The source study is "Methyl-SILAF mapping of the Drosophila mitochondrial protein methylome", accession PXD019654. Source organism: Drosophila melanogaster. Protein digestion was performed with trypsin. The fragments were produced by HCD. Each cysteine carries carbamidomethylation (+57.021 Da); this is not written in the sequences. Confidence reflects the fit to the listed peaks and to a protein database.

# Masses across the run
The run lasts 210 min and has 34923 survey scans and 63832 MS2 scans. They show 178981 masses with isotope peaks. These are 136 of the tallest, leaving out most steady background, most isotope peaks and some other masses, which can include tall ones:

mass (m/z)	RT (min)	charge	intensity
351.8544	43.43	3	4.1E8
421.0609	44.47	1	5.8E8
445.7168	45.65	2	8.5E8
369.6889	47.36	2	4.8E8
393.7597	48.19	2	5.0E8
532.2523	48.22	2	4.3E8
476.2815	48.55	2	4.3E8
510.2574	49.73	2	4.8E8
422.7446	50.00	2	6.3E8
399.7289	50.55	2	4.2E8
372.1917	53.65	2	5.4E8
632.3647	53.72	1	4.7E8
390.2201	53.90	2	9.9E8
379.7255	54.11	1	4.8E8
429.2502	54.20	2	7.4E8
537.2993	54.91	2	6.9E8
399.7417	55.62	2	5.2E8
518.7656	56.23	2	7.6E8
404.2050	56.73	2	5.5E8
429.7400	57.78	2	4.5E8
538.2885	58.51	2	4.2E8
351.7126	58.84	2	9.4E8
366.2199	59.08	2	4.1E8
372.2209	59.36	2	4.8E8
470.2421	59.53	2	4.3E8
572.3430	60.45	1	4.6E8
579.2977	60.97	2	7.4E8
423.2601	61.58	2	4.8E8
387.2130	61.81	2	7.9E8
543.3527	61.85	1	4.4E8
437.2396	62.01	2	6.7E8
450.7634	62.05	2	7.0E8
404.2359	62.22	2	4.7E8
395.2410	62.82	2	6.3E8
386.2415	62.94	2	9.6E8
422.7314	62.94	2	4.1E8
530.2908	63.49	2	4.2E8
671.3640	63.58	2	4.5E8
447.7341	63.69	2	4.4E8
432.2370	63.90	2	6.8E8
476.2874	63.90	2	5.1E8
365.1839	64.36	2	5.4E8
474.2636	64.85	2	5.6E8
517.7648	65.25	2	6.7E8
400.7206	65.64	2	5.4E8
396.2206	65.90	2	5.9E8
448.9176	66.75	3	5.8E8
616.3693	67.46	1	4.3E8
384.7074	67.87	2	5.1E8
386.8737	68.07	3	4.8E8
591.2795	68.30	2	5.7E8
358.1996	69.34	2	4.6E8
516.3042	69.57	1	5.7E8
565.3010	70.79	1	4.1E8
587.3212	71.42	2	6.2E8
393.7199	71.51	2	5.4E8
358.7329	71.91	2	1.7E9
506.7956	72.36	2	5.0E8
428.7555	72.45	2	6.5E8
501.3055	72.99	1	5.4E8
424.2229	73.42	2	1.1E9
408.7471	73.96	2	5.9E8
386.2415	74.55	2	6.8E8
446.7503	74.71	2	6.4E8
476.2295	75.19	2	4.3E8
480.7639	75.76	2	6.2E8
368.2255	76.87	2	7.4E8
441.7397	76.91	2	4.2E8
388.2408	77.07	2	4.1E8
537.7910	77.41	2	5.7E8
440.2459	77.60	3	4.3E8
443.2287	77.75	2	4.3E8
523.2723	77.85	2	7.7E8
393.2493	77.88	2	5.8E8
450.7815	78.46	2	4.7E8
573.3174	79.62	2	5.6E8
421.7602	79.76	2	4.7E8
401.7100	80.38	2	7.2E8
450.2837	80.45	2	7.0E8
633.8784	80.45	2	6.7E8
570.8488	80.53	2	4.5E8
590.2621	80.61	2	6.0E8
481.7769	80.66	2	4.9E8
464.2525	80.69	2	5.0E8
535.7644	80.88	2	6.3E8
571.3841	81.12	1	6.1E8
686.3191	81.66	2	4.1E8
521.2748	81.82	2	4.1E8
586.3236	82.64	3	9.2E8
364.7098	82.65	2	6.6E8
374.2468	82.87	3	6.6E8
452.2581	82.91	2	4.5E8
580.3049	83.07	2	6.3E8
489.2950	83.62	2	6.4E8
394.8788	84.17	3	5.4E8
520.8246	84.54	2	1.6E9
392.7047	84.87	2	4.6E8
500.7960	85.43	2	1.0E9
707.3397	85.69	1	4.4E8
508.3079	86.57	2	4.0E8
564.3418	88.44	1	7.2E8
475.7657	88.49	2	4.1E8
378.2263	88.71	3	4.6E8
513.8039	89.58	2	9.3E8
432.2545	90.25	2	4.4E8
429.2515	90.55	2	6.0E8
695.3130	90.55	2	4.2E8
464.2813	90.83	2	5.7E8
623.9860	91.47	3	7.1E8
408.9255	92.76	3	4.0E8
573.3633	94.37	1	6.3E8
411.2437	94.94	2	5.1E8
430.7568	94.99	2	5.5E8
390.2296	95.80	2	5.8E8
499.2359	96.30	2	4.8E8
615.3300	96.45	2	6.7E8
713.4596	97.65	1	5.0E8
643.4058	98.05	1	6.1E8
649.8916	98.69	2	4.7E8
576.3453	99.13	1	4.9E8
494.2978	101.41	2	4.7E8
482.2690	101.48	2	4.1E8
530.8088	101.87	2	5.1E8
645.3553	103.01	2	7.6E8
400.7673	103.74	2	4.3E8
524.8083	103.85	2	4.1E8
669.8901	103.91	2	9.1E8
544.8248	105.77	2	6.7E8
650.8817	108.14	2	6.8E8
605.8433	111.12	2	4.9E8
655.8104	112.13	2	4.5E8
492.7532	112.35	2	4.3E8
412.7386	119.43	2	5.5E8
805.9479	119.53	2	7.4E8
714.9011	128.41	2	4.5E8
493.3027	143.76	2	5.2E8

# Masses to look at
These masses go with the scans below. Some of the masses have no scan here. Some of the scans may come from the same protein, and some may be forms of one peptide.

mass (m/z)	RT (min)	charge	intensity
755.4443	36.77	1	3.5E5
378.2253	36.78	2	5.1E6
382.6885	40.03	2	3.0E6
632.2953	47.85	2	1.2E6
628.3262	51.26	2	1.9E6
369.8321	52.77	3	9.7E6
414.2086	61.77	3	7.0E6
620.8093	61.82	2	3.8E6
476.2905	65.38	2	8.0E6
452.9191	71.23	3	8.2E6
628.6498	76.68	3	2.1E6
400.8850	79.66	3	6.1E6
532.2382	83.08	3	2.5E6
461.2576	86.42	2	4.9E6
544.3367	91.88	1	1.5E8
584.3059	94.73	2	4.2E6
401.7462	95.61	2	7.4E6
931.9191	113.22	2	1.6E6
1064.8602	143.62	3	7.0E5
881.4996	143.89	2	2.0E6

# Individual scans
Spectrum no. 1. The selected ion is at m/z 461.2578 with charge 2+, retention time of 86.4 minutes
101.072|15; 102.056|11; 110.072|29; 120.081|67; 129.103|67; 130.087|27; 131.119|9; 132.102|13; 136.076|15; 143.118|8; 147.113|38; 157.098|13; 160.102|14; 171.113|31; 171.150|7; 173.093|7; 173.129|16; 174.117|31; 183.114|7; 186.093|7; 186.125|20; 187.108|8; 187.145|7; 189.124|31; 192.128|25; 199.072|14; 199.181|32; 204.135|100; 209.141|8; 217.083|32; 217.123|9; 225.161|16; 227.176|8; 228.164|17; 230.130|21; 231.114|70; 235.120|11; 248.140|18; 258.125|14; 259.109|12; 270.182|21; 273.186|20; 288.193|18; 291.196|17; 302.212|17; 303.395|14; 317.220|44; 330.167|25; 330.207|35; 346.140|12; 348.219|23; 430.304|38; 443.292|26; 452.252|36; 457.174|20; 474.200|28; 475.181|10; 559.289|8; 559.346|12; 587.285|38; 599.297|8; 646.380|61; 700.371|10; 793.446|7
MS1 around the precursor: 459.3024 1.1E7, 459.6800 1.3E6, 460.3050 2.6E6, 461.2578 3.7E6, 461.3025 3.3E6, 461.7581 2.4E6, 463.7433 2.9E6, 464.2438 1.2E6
Peak assignments:
204.135: y_2
129.103: y_1-H2O
120.081: immonium F
646.380: y_6
317.220: y_3
147.113: y_1
587.285: b_5-H2O
430.304: y_4
452.252: precursor-H2O^2
199.181: int. LL-CO
217.083: int. SE
171.113: int. LG
474.200: b_4-H2O
130.087: y_1-NH3
330.167: int. SEL
186.125: y_2-H2O
248.140: a_2
101.072: a_1
199.072: int. SE-H2O
258.125: b_2-H2O
559.346: y_5
346.140: b_3-NH3
259.109: b_2-NH3
102.056: immonium E
700.371: b_6-H2O
475.181: b_4-NH3
227.176: int. LL
143.118: int. LG-CO
187.108: y_2-NH3
793.446: y_7
Top hit: QFSELLGK [99%]
From: Small ribosomal subunit protein uS9m (mRpS9, Q8SXF0)

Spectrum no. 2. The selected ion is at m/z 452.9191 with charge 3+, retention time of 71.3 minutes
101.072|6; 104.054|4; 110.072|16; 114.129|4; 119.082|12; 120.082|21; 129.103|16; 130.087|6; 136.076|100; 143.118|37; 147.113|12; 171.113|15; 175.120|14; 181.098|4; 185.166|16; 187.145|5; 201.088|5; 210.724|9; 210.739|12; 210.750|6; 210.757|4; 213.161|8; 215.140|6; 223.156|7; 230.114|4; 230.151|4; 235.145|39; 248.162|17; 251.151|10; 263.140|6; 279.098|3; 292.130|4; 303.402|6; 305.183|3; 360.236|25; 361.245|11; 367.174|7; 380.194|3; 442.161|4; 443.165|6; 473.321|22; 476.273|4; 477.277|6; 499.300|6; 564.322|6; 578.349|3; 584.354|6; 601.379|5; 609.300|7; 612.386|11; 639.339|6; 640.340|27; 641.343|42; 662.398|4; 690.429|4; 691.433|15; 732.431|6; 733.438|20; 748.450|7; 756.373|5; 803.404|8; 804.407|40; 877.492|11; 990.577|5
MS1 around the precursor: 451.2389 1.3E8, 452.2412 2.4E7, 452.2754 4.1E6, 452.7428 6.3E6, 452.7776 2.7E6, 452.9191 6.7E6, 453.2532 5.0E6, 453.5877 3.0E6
Peak assignments:
360.236: y_3
473.321: y_4
120.082: immonium F
110.072: immonium H
175.120: y_1
877.492: y_7
609.300: b_5
367.174: b_3
748.450: y_6
584.354: y_5-NH3
564.322: y_9^2
101.072: immonium Q
601.379: y_5
990.577: y_8
756.373: b_6
230.114: b_2
380.194: int. HLE
Top hit: TQHLEFQIGKR [99%]
From: Small ribosomal subunit protein uS9m (mRpS9, Q8SXF0)

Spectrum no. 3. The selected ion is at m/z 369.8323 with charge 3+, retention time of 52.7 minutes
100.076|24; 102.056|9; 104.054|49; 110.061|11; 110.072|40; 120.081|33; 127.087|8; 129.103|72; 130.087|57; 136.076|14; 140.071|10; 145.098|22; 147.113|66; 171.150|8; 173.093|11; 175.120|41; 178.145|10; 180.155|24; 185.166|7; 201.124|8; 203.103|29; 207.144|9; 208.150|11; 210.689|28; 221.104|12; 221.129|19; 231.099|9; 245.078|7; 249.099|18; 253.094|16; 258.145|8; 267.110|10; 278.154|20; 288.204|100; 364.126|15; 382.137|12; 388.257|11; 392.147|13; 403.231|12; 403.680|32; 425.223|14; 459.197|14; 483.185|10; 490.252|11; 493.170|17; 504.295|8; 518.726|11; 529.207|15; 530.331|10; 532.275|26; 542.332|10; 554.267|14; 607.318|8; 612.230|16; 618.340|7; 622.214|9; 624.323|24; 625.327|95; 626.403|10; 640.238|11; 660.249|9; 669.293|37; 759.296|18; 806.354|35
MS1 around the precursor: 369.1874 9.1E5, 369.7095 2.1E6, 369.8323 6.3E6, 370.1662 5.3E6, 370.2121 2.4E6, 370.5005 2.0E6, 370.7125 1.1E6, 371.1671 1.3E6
Peak assignments:
129.103: y_1-H2O
147.113: y_1
130.087: y_1-NH3
104.054: immonium M
110.072: immonium H
669.293: y_5
806.354: y_6
120.081: immonium F
403.680: y_6^2
145.098: a_2
278.154: y_2
529.207: int. HDEF
364.126: int. EHD-H2O
459.197: y_7-H2O^2
425.223: y_3
554.267: y_4
392.147: int. DEF
382.137: int. EHD
173.093: b_2
518.726: y_8^2
483.185: int. TEHD
102.056: immonium E
Top hit: ATEHDEFMK [99%]
From: Small ribosomal subunit protein uS9m (mRpS9, Q8SXF0)

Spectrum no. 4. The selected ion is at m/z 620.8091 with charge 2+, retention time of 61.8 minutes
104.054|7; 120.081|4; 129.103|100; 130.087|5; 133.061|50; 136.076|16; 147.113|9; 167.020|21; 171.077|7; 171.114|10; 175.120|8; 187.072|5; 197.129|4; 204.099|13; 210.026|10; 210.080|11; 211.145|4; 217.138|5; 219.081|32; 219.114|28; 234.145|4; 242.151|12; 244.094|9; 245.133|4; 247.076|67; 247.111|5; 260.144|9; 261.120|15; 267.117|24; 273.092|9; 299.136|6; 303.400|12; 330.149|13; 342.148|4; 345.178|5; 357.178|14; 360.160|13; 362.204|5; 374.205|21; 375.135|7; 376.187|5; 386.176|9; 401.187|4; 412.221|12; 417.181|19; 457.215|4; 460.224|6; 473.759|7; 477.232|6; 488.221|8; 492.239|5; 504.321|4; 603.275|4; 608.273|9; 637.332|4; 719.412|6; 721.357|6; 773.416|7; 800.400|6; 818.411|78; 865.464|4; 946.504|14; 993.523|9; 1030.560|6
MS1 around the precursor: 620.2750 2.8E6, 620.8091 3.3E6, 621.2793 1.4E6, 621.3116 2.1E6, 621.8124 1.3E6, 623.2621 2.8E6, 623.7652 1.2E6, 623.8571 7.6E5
Peak assignments:
129.103: y_1-H2O
818.411: y_7
267.117: a_2
136.076: immonium Y
946.504: y_8
360.160: int. LMD
147.113: y_1
608.273: y_5
488.221: int. LMDQ
375.135: int. MDQ
473.759: y_8^2
104.054: immonium M
800.400: y_7-H2O
477.232: y_4
721.357: y_6
345.178: y_3-NH3
130.087: y_1-NH3
362.204: y_3
457.215: int. PLMD
234.145: y_2
Top hit: YMKPLMDQSK [99%]
From: Small ribosomal subunit protein uS9m (mRpS9, Q8SXF0)

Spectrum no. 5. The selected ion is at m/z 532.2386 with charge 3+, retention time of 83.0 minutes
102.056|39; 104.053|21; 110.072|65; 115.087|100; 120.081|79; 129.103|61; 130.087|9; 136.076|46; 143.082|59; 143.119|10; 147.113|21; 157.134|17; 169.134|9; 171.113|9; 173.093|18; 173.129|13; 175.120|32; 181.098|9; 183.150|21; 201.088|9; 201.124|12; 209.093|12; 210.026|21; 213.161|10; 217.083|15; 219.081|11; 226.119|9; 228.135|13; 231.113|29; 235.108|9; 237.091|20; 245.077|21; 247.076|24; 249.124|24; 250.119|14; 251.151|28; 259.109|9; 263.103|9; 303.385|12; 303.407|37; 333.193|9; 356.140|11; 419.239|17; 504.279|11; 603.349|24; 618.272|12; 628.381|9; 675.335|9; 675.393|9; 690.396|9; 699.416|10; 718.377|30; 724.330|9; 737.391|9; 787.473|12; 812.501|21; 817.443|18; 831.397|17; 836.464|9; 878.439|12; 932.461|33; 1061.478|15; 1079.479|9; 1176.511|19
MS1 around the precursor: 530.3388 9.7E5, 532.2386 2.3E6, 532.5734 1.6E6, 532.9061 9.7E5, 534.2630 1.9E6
Peak assignments:
115.087: a_2
120.081: immonium F
110.072: immonium H
143.082: b_2
102.056: immonium E
104.053: immonium M
237.091: y_2
1176.511: y_10
831.397: y_7
1061.478: y_9
618.272: y_5
219.081: y_2-H2O
356.140: y_3-H2O
Top hit: AAEFDETGRPFHSM [90%]
From: Small ribosomal subunit protein uS9m (mRpS9, Q8SXF0)

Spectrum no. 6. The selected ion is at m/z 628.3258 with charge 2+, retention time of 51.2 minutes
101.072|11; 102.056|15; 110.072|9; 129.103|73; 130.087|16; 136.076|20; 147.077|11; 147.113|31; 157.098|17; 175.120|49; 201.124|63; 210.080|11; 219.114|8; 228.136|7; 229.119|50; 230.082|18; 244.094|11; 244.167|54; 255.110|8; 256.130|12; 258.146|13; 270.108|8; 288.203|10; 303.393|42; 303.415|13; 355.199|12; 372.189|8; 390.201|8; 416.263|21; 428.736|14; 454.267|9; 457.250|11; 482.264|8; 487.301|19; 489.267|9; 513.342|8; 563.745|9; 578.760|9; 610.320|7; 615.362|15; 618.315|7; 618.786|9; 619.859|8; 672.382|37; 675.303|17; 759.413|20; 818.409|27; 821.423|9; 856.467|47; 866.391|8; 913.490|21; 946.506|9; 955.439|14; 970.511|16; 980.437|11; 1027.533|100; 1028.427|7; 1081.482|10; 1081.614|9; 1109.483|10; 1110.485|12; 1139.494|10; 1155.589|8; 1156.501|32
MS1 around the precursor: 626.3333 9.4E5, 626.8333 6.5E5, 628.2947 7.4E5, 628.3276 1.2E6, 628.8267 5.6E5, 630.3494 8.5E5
Peak assignments:
1027.533: y_12
201.124: a_2
229.119: b_2
175.120: y_1
856.467: y_9
672.382: y_7
913.490: y_10
416.263: y_4
759.413: y_8
487.301: y_5
970.511: y_11
102.056: immonium E
615.362: y_6
428.736: y_9^2
258.146: a_3
457.250: y_10^2
101.072: immonium Q
244.094: int. EGG
288.203: y_2
Top hit: VEGGGPSGQAGAIR [99%]
From: Small ribosomal subunit protein uS9m (mRpS9, Q8SXF0)

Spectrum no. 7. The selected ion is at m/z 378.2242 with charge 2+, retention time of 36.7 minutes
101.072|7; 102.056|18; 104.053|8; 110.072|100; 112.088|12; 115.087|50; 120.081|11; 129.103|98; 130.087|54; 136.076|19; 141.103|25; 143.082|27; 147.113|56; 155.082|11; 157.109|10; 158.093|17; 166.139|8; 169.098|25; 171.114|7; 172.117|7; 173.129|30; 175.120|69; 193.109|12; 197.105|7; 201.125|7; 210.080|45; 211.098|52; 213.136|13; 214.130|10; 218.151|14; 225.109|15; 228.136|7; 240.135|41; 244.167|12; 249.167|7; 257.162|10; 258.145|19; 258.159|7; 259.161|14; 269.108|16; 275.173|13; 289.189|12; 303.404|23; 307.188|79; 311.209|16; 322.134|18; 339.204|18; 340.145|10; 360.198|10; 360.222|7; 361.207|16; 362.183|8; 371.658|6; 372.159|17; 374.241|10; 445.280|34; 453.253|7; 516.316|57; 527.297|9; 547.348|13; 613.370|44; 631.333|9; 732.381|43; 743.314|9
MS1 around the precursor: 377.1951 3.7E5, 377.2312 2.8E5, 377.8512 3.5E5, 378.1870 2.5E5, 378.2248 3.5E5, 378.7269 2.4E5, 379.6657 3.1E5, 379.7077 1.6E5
Peak assignments:
129.103: y_1-H2O
307.188: y_6^2
516.316: y_5
147.113: y_1
130.087: y_1-NH3
115.087: a_2
613.370: y_6
240.135: b_3
445.280: y_4
143.082: b_2
258.145: y_2-NH3
339.204: int. PAAV
275.173: y_2
374.241: y_3
257.162: y_2-H2O
101.072: immonium Q
Top hit: AAPAAVQK [99%]
From: Small ribosomal subunit protein uS9m (mRpS9, Q8SXF0)

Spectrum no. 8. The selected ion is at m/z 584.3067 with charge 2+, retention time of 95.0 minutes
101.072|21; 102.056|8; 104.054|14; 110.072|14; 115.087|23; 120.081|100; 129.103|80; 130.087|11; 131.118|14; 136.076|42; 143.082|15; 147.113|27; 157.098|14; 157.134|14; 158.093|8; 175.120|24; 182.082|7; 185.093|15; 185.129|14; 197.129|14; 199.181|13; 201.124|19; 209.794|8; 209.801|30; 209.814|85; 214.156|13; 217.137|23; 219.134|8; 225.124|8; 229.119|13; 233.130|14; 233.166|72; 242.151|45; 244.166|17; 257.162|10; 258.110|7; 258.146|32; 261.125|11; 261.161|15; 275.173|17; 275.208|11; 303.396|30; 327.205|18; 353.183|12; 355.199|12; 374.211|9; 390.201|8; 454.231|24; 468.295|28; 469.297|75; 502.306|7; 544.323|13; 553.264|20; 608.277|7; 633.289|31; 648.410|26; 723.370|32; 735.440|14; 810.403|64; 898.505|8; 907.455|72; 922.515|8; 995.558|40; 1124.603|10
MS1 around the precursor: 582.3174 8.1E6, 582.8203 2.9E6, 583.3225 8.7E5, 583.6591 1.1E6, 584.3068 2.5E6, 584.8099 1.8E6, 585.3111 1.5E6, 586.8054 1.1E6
Peak assignments:
120.081: immonium F
129.103: y_1-H2O
907.455: y_8
233.166: a_2
810.403: y_7
136.076: immonium Y
723.370: y_6
258.146: y_2-NH3
633.289: int. PSGLYD
147.113: y_1
454.231: y_8^2
101.072: immonium Q
553.264: y_4
275.173: y_2
261.161: b_2
353.183: y_6-H2O^2
355.199: int. PSGL
130.087: y_1-NH3
257.162: y_2-H2O
390.201: y_3
Top hit: LFPSGLYDQK [99%]
From: Small ribosomal subunit protein uS9m (mRpS9, Q8SXF0)

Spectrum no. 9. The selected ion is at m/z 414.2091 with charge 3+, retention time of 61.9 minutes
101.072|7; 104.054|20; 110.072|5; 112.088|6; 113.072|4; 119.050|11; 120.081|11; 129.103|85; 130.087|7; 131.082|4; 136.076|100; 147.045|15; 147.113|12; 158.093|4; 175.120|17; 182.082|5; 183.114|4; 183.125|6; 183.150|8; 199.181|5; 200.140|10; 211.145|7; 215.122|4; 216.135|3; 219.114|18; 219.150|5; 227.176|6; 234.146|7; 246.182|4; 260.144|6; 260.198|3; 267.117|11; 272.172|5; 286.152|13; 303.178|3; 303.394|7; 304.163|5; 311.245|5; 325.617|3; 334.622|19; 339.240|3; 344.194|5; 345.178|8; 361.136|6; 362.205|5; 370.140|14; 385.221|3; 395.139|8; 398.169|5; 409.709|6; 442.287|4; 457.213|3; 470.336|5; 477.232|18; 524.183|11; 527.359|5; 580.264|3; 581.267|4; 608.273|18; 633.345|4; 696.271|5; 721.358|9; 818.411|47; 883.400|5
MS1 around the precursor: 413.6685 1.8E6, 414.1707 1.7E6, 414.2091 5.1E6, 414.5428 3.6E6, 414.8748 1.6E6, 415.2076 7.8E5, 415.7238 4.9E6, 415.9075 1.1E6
The same neutral mass as scan 4, at another charge and at about the same time. The peaks in common include that scan's y_1, y_2, y_3, y_4, y_5, y_6 and y_7.
Peak assignments:
136.076: immonium Y
129.103: y_1-H2O
818.411: y_7
104.054: immonium M
608.273: y_5
477.232: y_4
147.113: y_1
267.117: a_2
721.358: y_6
183.150: int. PL-CO
345.178: y_3-NH3
101.072: immonium Q
130.087: y_1-NH3
211.145: int. PL
234.146: y_2
409.709: y_7^2
260.144: int. MK
362.205: y_3
344.194: y_3-H2O
633.345: b_5
216.135: y_2-H2O
457.213: int. PLMD
339.240: int. KPL
Top hit: YMKPLMDQSK [99%]
From: Small ribosomal subunit protein uS9m (mRpS9, Q8SXF0)

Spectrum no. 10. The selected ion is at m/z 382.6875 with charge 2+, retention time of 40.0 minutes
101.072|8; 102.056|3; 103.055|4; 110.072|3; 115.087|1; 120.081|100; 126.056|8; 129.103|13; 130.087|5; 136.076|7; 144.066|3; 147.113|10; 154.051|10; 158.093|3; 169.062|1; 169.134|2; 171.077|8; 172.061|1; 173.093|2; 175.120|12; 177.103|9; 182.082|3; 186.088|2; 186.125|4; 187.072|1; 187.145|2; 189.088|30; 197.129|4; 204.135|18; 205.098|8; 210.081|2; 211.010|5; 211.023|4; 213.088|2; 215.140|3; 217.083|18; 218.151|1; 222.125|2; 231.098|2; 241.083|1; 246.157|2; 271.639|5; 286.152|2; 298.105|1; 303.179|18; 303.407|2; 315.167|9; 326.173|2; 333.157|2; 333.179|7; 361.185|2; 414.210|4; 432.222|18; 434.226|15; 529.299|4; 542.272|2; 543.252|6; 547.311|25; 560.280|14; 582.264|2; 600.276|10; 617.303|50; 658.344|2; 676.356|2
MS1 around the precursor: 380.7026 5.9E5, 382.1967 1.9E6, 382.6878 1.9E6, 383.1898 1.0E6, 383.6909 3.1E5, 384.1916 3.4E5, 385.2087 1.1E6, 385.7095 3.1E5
Peak assignments:
120.081: immonium F
617.303: y_6
303.179: y_3
432.222: y_4
560.280: y_5
175.120: y_1
600.276: y_6-NH3
177.103: a_2
205.098: b_2
101.072: immonium Q
543.252: y_5-NH3
271.639: y_5-H2O^2
414.210: y_4-H2O
102.056: immonium E
158.093: y_1-NH3
186.088: int. GQ
333.157: b_3
542.272: y_5-H2O
286.152: y_3-NH3
246.157: y_2
169.062: int. EG-H2O
187.072: int. EG
Top hit: FGQEGAR [90%]
From: Small ribosomal subunit protein uS9m (mRpS9, Q8SXF0)

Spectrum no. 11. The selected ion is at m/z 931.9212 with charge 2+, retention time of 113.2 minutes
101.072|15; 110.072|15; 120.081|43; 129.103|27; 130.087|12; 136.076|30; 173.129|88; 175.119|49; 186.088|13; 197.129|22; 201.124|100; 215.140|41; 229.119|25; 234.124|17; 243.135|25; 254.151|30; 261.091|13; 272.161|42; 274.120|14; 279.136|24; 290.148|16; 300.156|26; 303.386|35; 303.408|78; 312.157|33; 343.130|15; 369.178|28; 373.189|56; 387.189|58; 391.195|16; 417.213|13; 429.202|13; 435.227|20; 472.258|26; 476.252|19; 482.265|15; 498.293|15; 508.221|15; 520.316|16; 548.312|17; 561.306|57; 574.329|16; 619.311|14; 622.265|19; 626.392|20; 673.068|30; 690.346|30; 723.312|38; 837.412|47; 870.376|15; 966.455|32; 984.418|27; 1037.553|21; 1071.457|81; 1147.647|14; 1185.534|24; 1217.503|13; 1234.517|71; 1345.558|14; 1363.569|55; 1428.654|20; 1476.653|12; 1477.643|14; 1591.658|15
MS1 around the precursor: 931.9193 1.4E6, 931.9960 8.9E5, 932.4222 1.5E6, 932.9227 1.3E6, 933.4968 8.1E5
Peak assignments:
201.124: b_2
173.129: a_2
1071.457: y_9
1234.517: y_10
387.189: b_4
1363.569: y_11
175.119: y_1
120.081: immonium F
272.161: b_3
215.140: int. IE-CO
723.312: y_6
136.076: immonium Y
254.151: b_3-H2O
369.178: b_4-H2O
984.418: y_8
300.156: int. IAD
243.135: int. IE
229.119: int. DI
622.265: y_5
290.148: y_2
508.221: y_4
1591.658: y_13
482.265: b_5-H2O
870.376: y_7
1345.558: y_11-H2O
1217.503: y_10-NH3
429.202: int. ADIE
1476.653: y_12
Top hit: SIADIEYSNFTNSMDR [99%]
From: Small ribosomal subunit protein uS9m (mRpS9, Q8SXF0)

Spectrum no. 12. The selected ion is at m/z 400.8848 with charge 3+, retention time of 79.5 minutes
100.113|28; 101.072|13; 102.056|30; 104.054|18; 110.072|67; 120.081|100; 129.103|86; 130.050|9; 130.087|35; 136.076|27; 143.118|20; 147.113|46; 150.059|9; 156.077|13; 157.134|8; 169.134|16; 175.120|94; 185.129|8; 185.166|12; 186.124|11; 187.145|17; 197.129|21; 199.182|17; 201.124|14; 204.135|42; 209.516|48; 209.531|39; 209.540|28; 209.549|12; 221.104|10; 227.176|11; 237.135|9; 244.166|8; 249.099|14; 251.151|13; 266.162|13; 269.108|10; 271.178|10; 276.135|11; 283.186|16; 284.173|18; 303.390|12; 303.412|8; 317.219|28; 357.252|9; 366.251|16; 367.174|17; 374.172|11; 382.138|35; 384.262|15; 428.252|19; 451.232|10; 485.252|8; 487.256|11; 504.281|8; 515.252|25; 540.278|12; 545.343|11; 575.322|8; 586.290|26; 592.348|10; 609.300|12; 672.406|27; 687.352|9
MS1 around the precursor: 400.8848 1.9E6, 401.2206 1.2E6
Against scan 2, this peptide measures about 156.10 Da lighter. Shared peaks include that scan's b_3 and b_5. Moved by the same mass: that scan's y_3 to 204.135 (y_2 here), y_4 to 317.219 (y_3 here), y_6 to 592.348 (y_5 here).
Peak assignments:
120.081: immonium F
129.103: y_1-H2O
110.072: immonium H
147.113: y_1
204.135: y_2
130.087: y_1-NH3
102.056: immonium E
317.219: y_3
428.252: y_4-NH3
367.174: b_3
101.072: immonium Q
609.300: b_5
186.124: y_2-H2O
592.348: y_5
575.322: y_5-NH3
Top hit: TQHLEFQIGK [99%]
From: Small ribosomal subunit protein uS9m (mRpS9, Q8SXF0)

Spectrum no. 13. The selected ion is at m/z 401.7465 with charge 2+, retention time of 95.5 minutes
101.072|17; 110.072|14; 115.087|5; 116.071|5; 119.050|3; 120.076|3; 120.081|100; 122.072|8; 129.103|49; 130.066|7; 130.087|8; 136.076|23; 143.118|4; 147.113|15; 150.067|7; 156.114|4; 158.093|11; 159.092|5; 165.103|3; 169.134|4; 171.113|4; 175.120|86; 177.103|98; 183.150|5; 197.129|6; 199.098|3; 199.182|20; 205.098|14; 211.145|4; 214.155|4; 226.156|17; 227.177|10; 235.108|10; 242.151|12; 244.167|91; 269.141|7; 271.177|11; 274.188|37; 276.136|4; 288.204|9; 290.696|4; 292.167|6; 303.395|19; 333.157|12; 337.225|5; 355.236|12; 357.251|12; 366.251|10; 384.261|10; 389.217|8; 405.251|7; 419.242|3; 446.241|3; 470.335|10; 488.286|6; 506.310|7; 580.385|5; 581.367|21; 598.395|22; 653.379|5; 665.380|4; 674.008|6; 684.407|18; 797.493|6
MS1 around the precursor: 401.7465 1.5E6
Peak assignments:
120.081: immonium F
177.103: a_2
244.167: y_2
129.103: y_1-H2O
598.395: y_5
581.367: y_5-NH3
199.182: int. LL-CO
101.072: immonium Q
226.156: y_2-H2O
147.113: y_1
205.098: b_2
355.236: int. QLL
333.157: b_3
242.151: int. QL
357.251: y_3
227.177: int. LL
470.335: y_4
130.087: y_1-NH3
389.217: int. FQL
183.150: int. LP-CO
211.145: int. LP
214.155: int. QL-CO
276.136: int. FQ
446.241: b_4
Top hit: GFQLLPK [98%]
From: Small ribosomal subunit protein uS9m (mRpS9, Q8SXF0)

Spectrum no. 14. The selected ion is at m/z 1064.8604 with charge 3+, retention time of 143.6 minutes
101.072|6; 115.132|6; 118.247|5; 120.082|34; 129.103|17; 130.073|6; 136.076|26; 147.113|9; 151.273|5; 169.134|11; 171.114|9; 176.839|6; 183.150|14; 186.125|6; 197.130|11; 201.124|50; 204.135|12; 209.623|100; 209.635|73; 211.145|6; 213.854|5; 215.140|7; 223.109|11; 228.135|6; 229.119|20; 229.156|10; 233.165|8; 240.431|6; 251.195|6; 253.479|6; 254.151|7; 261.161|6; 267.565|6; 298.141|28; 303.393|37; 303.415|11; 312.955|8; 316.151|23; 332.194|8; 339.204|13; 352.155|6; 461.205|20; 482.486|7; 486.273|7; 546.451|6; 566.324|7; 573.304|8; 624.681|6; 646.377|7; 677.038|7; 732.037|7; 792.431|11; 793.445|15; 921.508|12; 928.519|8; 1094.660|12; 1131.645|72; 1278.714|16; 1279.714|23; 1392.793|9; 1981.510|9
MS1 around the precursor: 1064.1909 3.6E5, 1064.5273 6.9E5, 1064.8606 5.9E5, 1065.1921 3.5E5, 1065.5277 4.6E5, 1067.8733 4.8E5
Peak assignments:
1131.645: y_10
201.124: a_2
120.082: immonium F
298.141: b_3-H2O
136.076: immonium Y
316.151: b_3
1279.714: y_11 13C
229.119: b_2
461.205: b_4-H2O
129.103: y_1-H2O
1278.714: y_11
793.445: y_7
339.204: int. PLQ
921.508: y_8
204.135: y_2
147.113: y_1
573.304: int. PLQFS
646.377: y_6
486.273: int. FPLQ
566.324: y_10^2
186.125: y_2-H2O
101.072: immonium Q
Top hit: DISYFEDENCREQLLFPLQFSELLGK isolated at M+2 [90%]
From: Small ribosomal subunit protein uS9m (mRpS9, Q8SXF0)

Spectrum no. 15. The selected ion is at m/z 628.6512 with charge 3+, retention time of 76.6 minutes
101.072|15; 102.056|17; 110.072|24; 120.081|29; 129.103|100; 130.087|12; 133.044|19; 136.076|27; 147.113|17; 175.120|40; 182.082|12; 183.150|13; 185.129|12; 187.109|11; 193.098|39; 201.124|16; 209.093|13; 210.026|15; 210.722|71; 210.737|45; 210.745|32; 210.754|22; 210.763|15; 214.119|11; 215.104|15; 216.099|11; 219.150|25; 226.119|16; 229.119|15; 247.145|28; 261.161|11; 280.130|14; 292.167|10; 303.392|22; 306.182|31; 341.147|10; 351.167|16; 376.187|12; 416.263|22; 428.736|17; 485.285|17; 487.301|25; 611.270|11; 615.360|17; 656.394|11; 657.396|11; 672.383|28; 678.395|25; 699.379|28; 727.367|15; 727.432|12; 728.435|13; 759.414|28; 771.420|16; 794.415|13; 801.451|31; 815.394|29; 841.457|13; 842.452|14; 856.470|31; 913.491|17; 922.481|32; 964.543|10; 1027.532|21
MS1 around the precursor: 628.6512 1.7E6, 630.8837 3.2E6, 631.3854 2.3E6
Peak assignments:
175.120: y_1
856.470: y_9
759.414: y_8
672.383: y_7
487.301: y_5
416.263: y_4
1027.532: y_12
102.056: immonium E
428.736: y_9^2
913.491: y_10
615.360: y_6
215.104: b_2
727.367: b_7
101.072: immonium Q
187.109: a_2
611.270: b_6-NH3
Top hit: VDVEANVEGGGPSGQAGAIR isolated at M+1 [99%]
From: Small ribosomal subunit protein uS9m (mRpS9, Q8SXF0)

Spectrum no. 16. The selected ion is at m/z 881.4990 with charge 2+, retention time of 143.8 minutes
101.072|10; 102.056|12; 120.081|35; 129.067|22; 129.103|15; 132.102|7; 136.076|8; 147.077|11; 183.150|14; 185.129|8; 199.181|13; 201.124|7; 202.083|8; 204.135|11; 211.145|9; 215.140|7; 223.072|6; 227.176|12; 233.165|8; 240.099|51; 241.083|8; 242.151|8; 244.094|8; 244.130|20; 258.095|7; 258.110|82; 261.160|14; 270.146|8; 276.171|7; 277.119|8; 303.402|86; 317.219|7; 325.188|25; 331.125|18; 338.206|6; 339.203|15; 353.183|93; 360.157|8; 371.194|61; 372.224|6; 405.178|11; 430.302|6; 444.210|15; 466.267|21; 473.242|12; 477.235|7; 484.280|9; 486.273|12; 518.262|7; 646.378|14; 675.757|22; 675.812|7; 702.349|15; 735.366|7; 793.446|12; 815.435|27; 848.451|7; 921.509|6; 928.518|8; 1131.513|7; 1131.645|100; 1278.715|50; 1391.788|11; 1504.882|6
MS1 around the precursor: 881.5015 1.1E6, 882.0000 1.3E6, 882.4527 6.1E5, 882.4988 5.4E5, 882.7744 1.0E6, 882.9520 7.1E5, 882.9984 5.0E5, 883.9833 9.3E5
Against scan 1, the neutral mass is about 840.48 Da heavier. Recurring here: that scan's y_2, y_3, y_4, y_6 and y_7.
Peak assignments:
1131.645: y_10
353.183: b_3-H2O
258.110: b_2
371.194: b_3
240.099: b_2-H2O
1278.715: y_11
120.081: immonium F
466.267: b_4-H2O
339.203: int. PLQ
702.349: int. PLQFSE
129.103: y_1-H2O
183.150: int. PL-CO
646.378: y_6
261.160: int. LF
199.181: int. LL-CO
102.056: a_1
227.176: int. LL
793.446: y_7
486.273: int. FPLQ
204.135: y_2
1391.788: y_12
101.072: immonium Q
211.145: int. PL
484.280: b_4
242.151: int. QL
241.083: b_2-NH3
233.165: int. LF-CO
317.219: y_3
477.235: int. FSEL
430.302: y_4
921.509: y_8
1504.882: y_13
Top hit: EQLLFPLQFSELLGK [99%]
From: Small ribosomal subunit protein uS9m (mRpS9, Q8SXF0)

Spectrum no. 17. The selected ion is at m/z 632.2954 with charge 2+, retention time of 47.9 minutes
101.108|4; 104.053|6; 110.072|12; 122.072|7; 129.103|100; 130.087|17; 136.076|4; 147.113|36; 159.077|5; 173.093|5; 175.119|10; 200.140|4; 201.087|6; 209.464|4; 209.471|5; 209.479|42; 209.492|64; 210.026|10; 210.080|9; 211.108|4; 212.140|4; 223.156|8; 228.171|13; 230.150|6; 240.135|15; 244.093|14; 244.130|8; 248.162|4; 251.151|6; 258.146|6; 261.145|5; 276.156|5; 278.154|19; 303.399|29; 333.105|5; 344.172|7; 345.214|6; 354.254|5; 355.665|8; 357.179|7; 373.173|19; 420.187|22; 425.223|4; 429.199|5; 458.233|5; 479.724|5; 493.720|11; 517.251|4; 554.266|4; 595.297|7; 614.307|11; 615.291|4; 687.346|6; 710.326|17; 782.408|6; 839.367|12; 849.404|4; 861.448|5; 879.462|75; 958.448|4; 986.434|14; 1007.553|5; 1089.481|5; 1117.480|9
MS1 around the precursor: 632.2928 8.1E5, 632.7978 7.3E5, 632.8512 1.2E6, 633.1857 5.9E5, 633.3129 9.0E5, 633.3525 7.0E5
Compared with scan 3, the neutral mass is about 156.10 Da heavier. The peaks in common include scan 3's y_1, y_2, y_3 and y_4.
Peak assignments:
129.103: y_1-H2O
147.113: y_1
420.187: b_7^2
278.154: y_2
710.326: b_6
130.087: y_1-NH3
986.434: b_8
110.072: immonium H
839.367: b_7
493.720: b_8^2
1117.480: b_9
355.665: b_6^2
595.297: b_5
104.053: immonium M
1089.481: a_9
458.233: b_4
958.448: a_8
425.223: y_3
554.266: y_4
101.108: immonium K
Top hit: RATEHDEFMK [99%]
From: Small ribosomal subunit protein uS9m (mRpS9, Q8SXF0)

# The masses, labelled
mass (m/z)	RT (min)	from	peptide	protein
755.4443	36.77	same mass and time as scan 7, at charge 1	AAPAAVQK	mRpS9
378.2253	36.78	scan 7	AAPAAVQK	mRpS9
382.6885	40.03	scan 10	FGQEGAR	mRpS9
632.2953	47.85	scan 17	RATEHDEFMK	mRpS9
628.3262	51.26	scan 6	VEGGGPSGQAGAIR	mRpS9
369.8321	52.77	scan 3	ATEHDEFMK	mRpS9
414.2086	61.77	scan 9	YMKPLMDQSK	mRpS9
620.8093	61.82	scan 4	YMKPLMDQSK	mRpS9
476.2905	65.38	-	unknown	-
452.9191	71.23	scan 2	TQHLEFQIGKR	mRpS9
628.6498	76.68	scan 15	VDVEANVEGGGPSGQAGAIR isolated at M+1	mRpS9
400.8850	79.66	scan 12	TQHLEFQIGK	mRpS9
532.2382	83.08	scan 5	AAEFDETGRPFHSM	mRpS9
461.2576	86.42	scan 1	QFSELLGK	mRpS9
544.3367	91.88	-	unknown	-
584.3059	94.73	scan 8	LFPSGLYDQK	mRpS9
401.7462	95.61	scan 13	GFQLLPK	mRpS9
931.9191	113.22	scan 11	SIADIEYSNFTNSMDR	mRpS9
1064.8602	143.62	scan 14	DISYFEDENCREQLLFPLQFSELLGK isolated at M+2	mRpS9
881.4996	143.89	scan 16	EQLLFPLQFSELLGK	mRpS9

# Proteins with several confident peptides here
- Scans 1, 2, 3, 4, 5, 6, 7, 8, 9, 10, 11, 12, 13, 14, 15, 16 and 17: 16 peptides of Small ribosomal subunit protein uS9m (mRpS9, Q8SXF0). These scans cover residues 45-52, 65-85, 110-119, 136-149, 195-201, 211-226, 243-252, 299-344 and 381-387 of its 395 residues.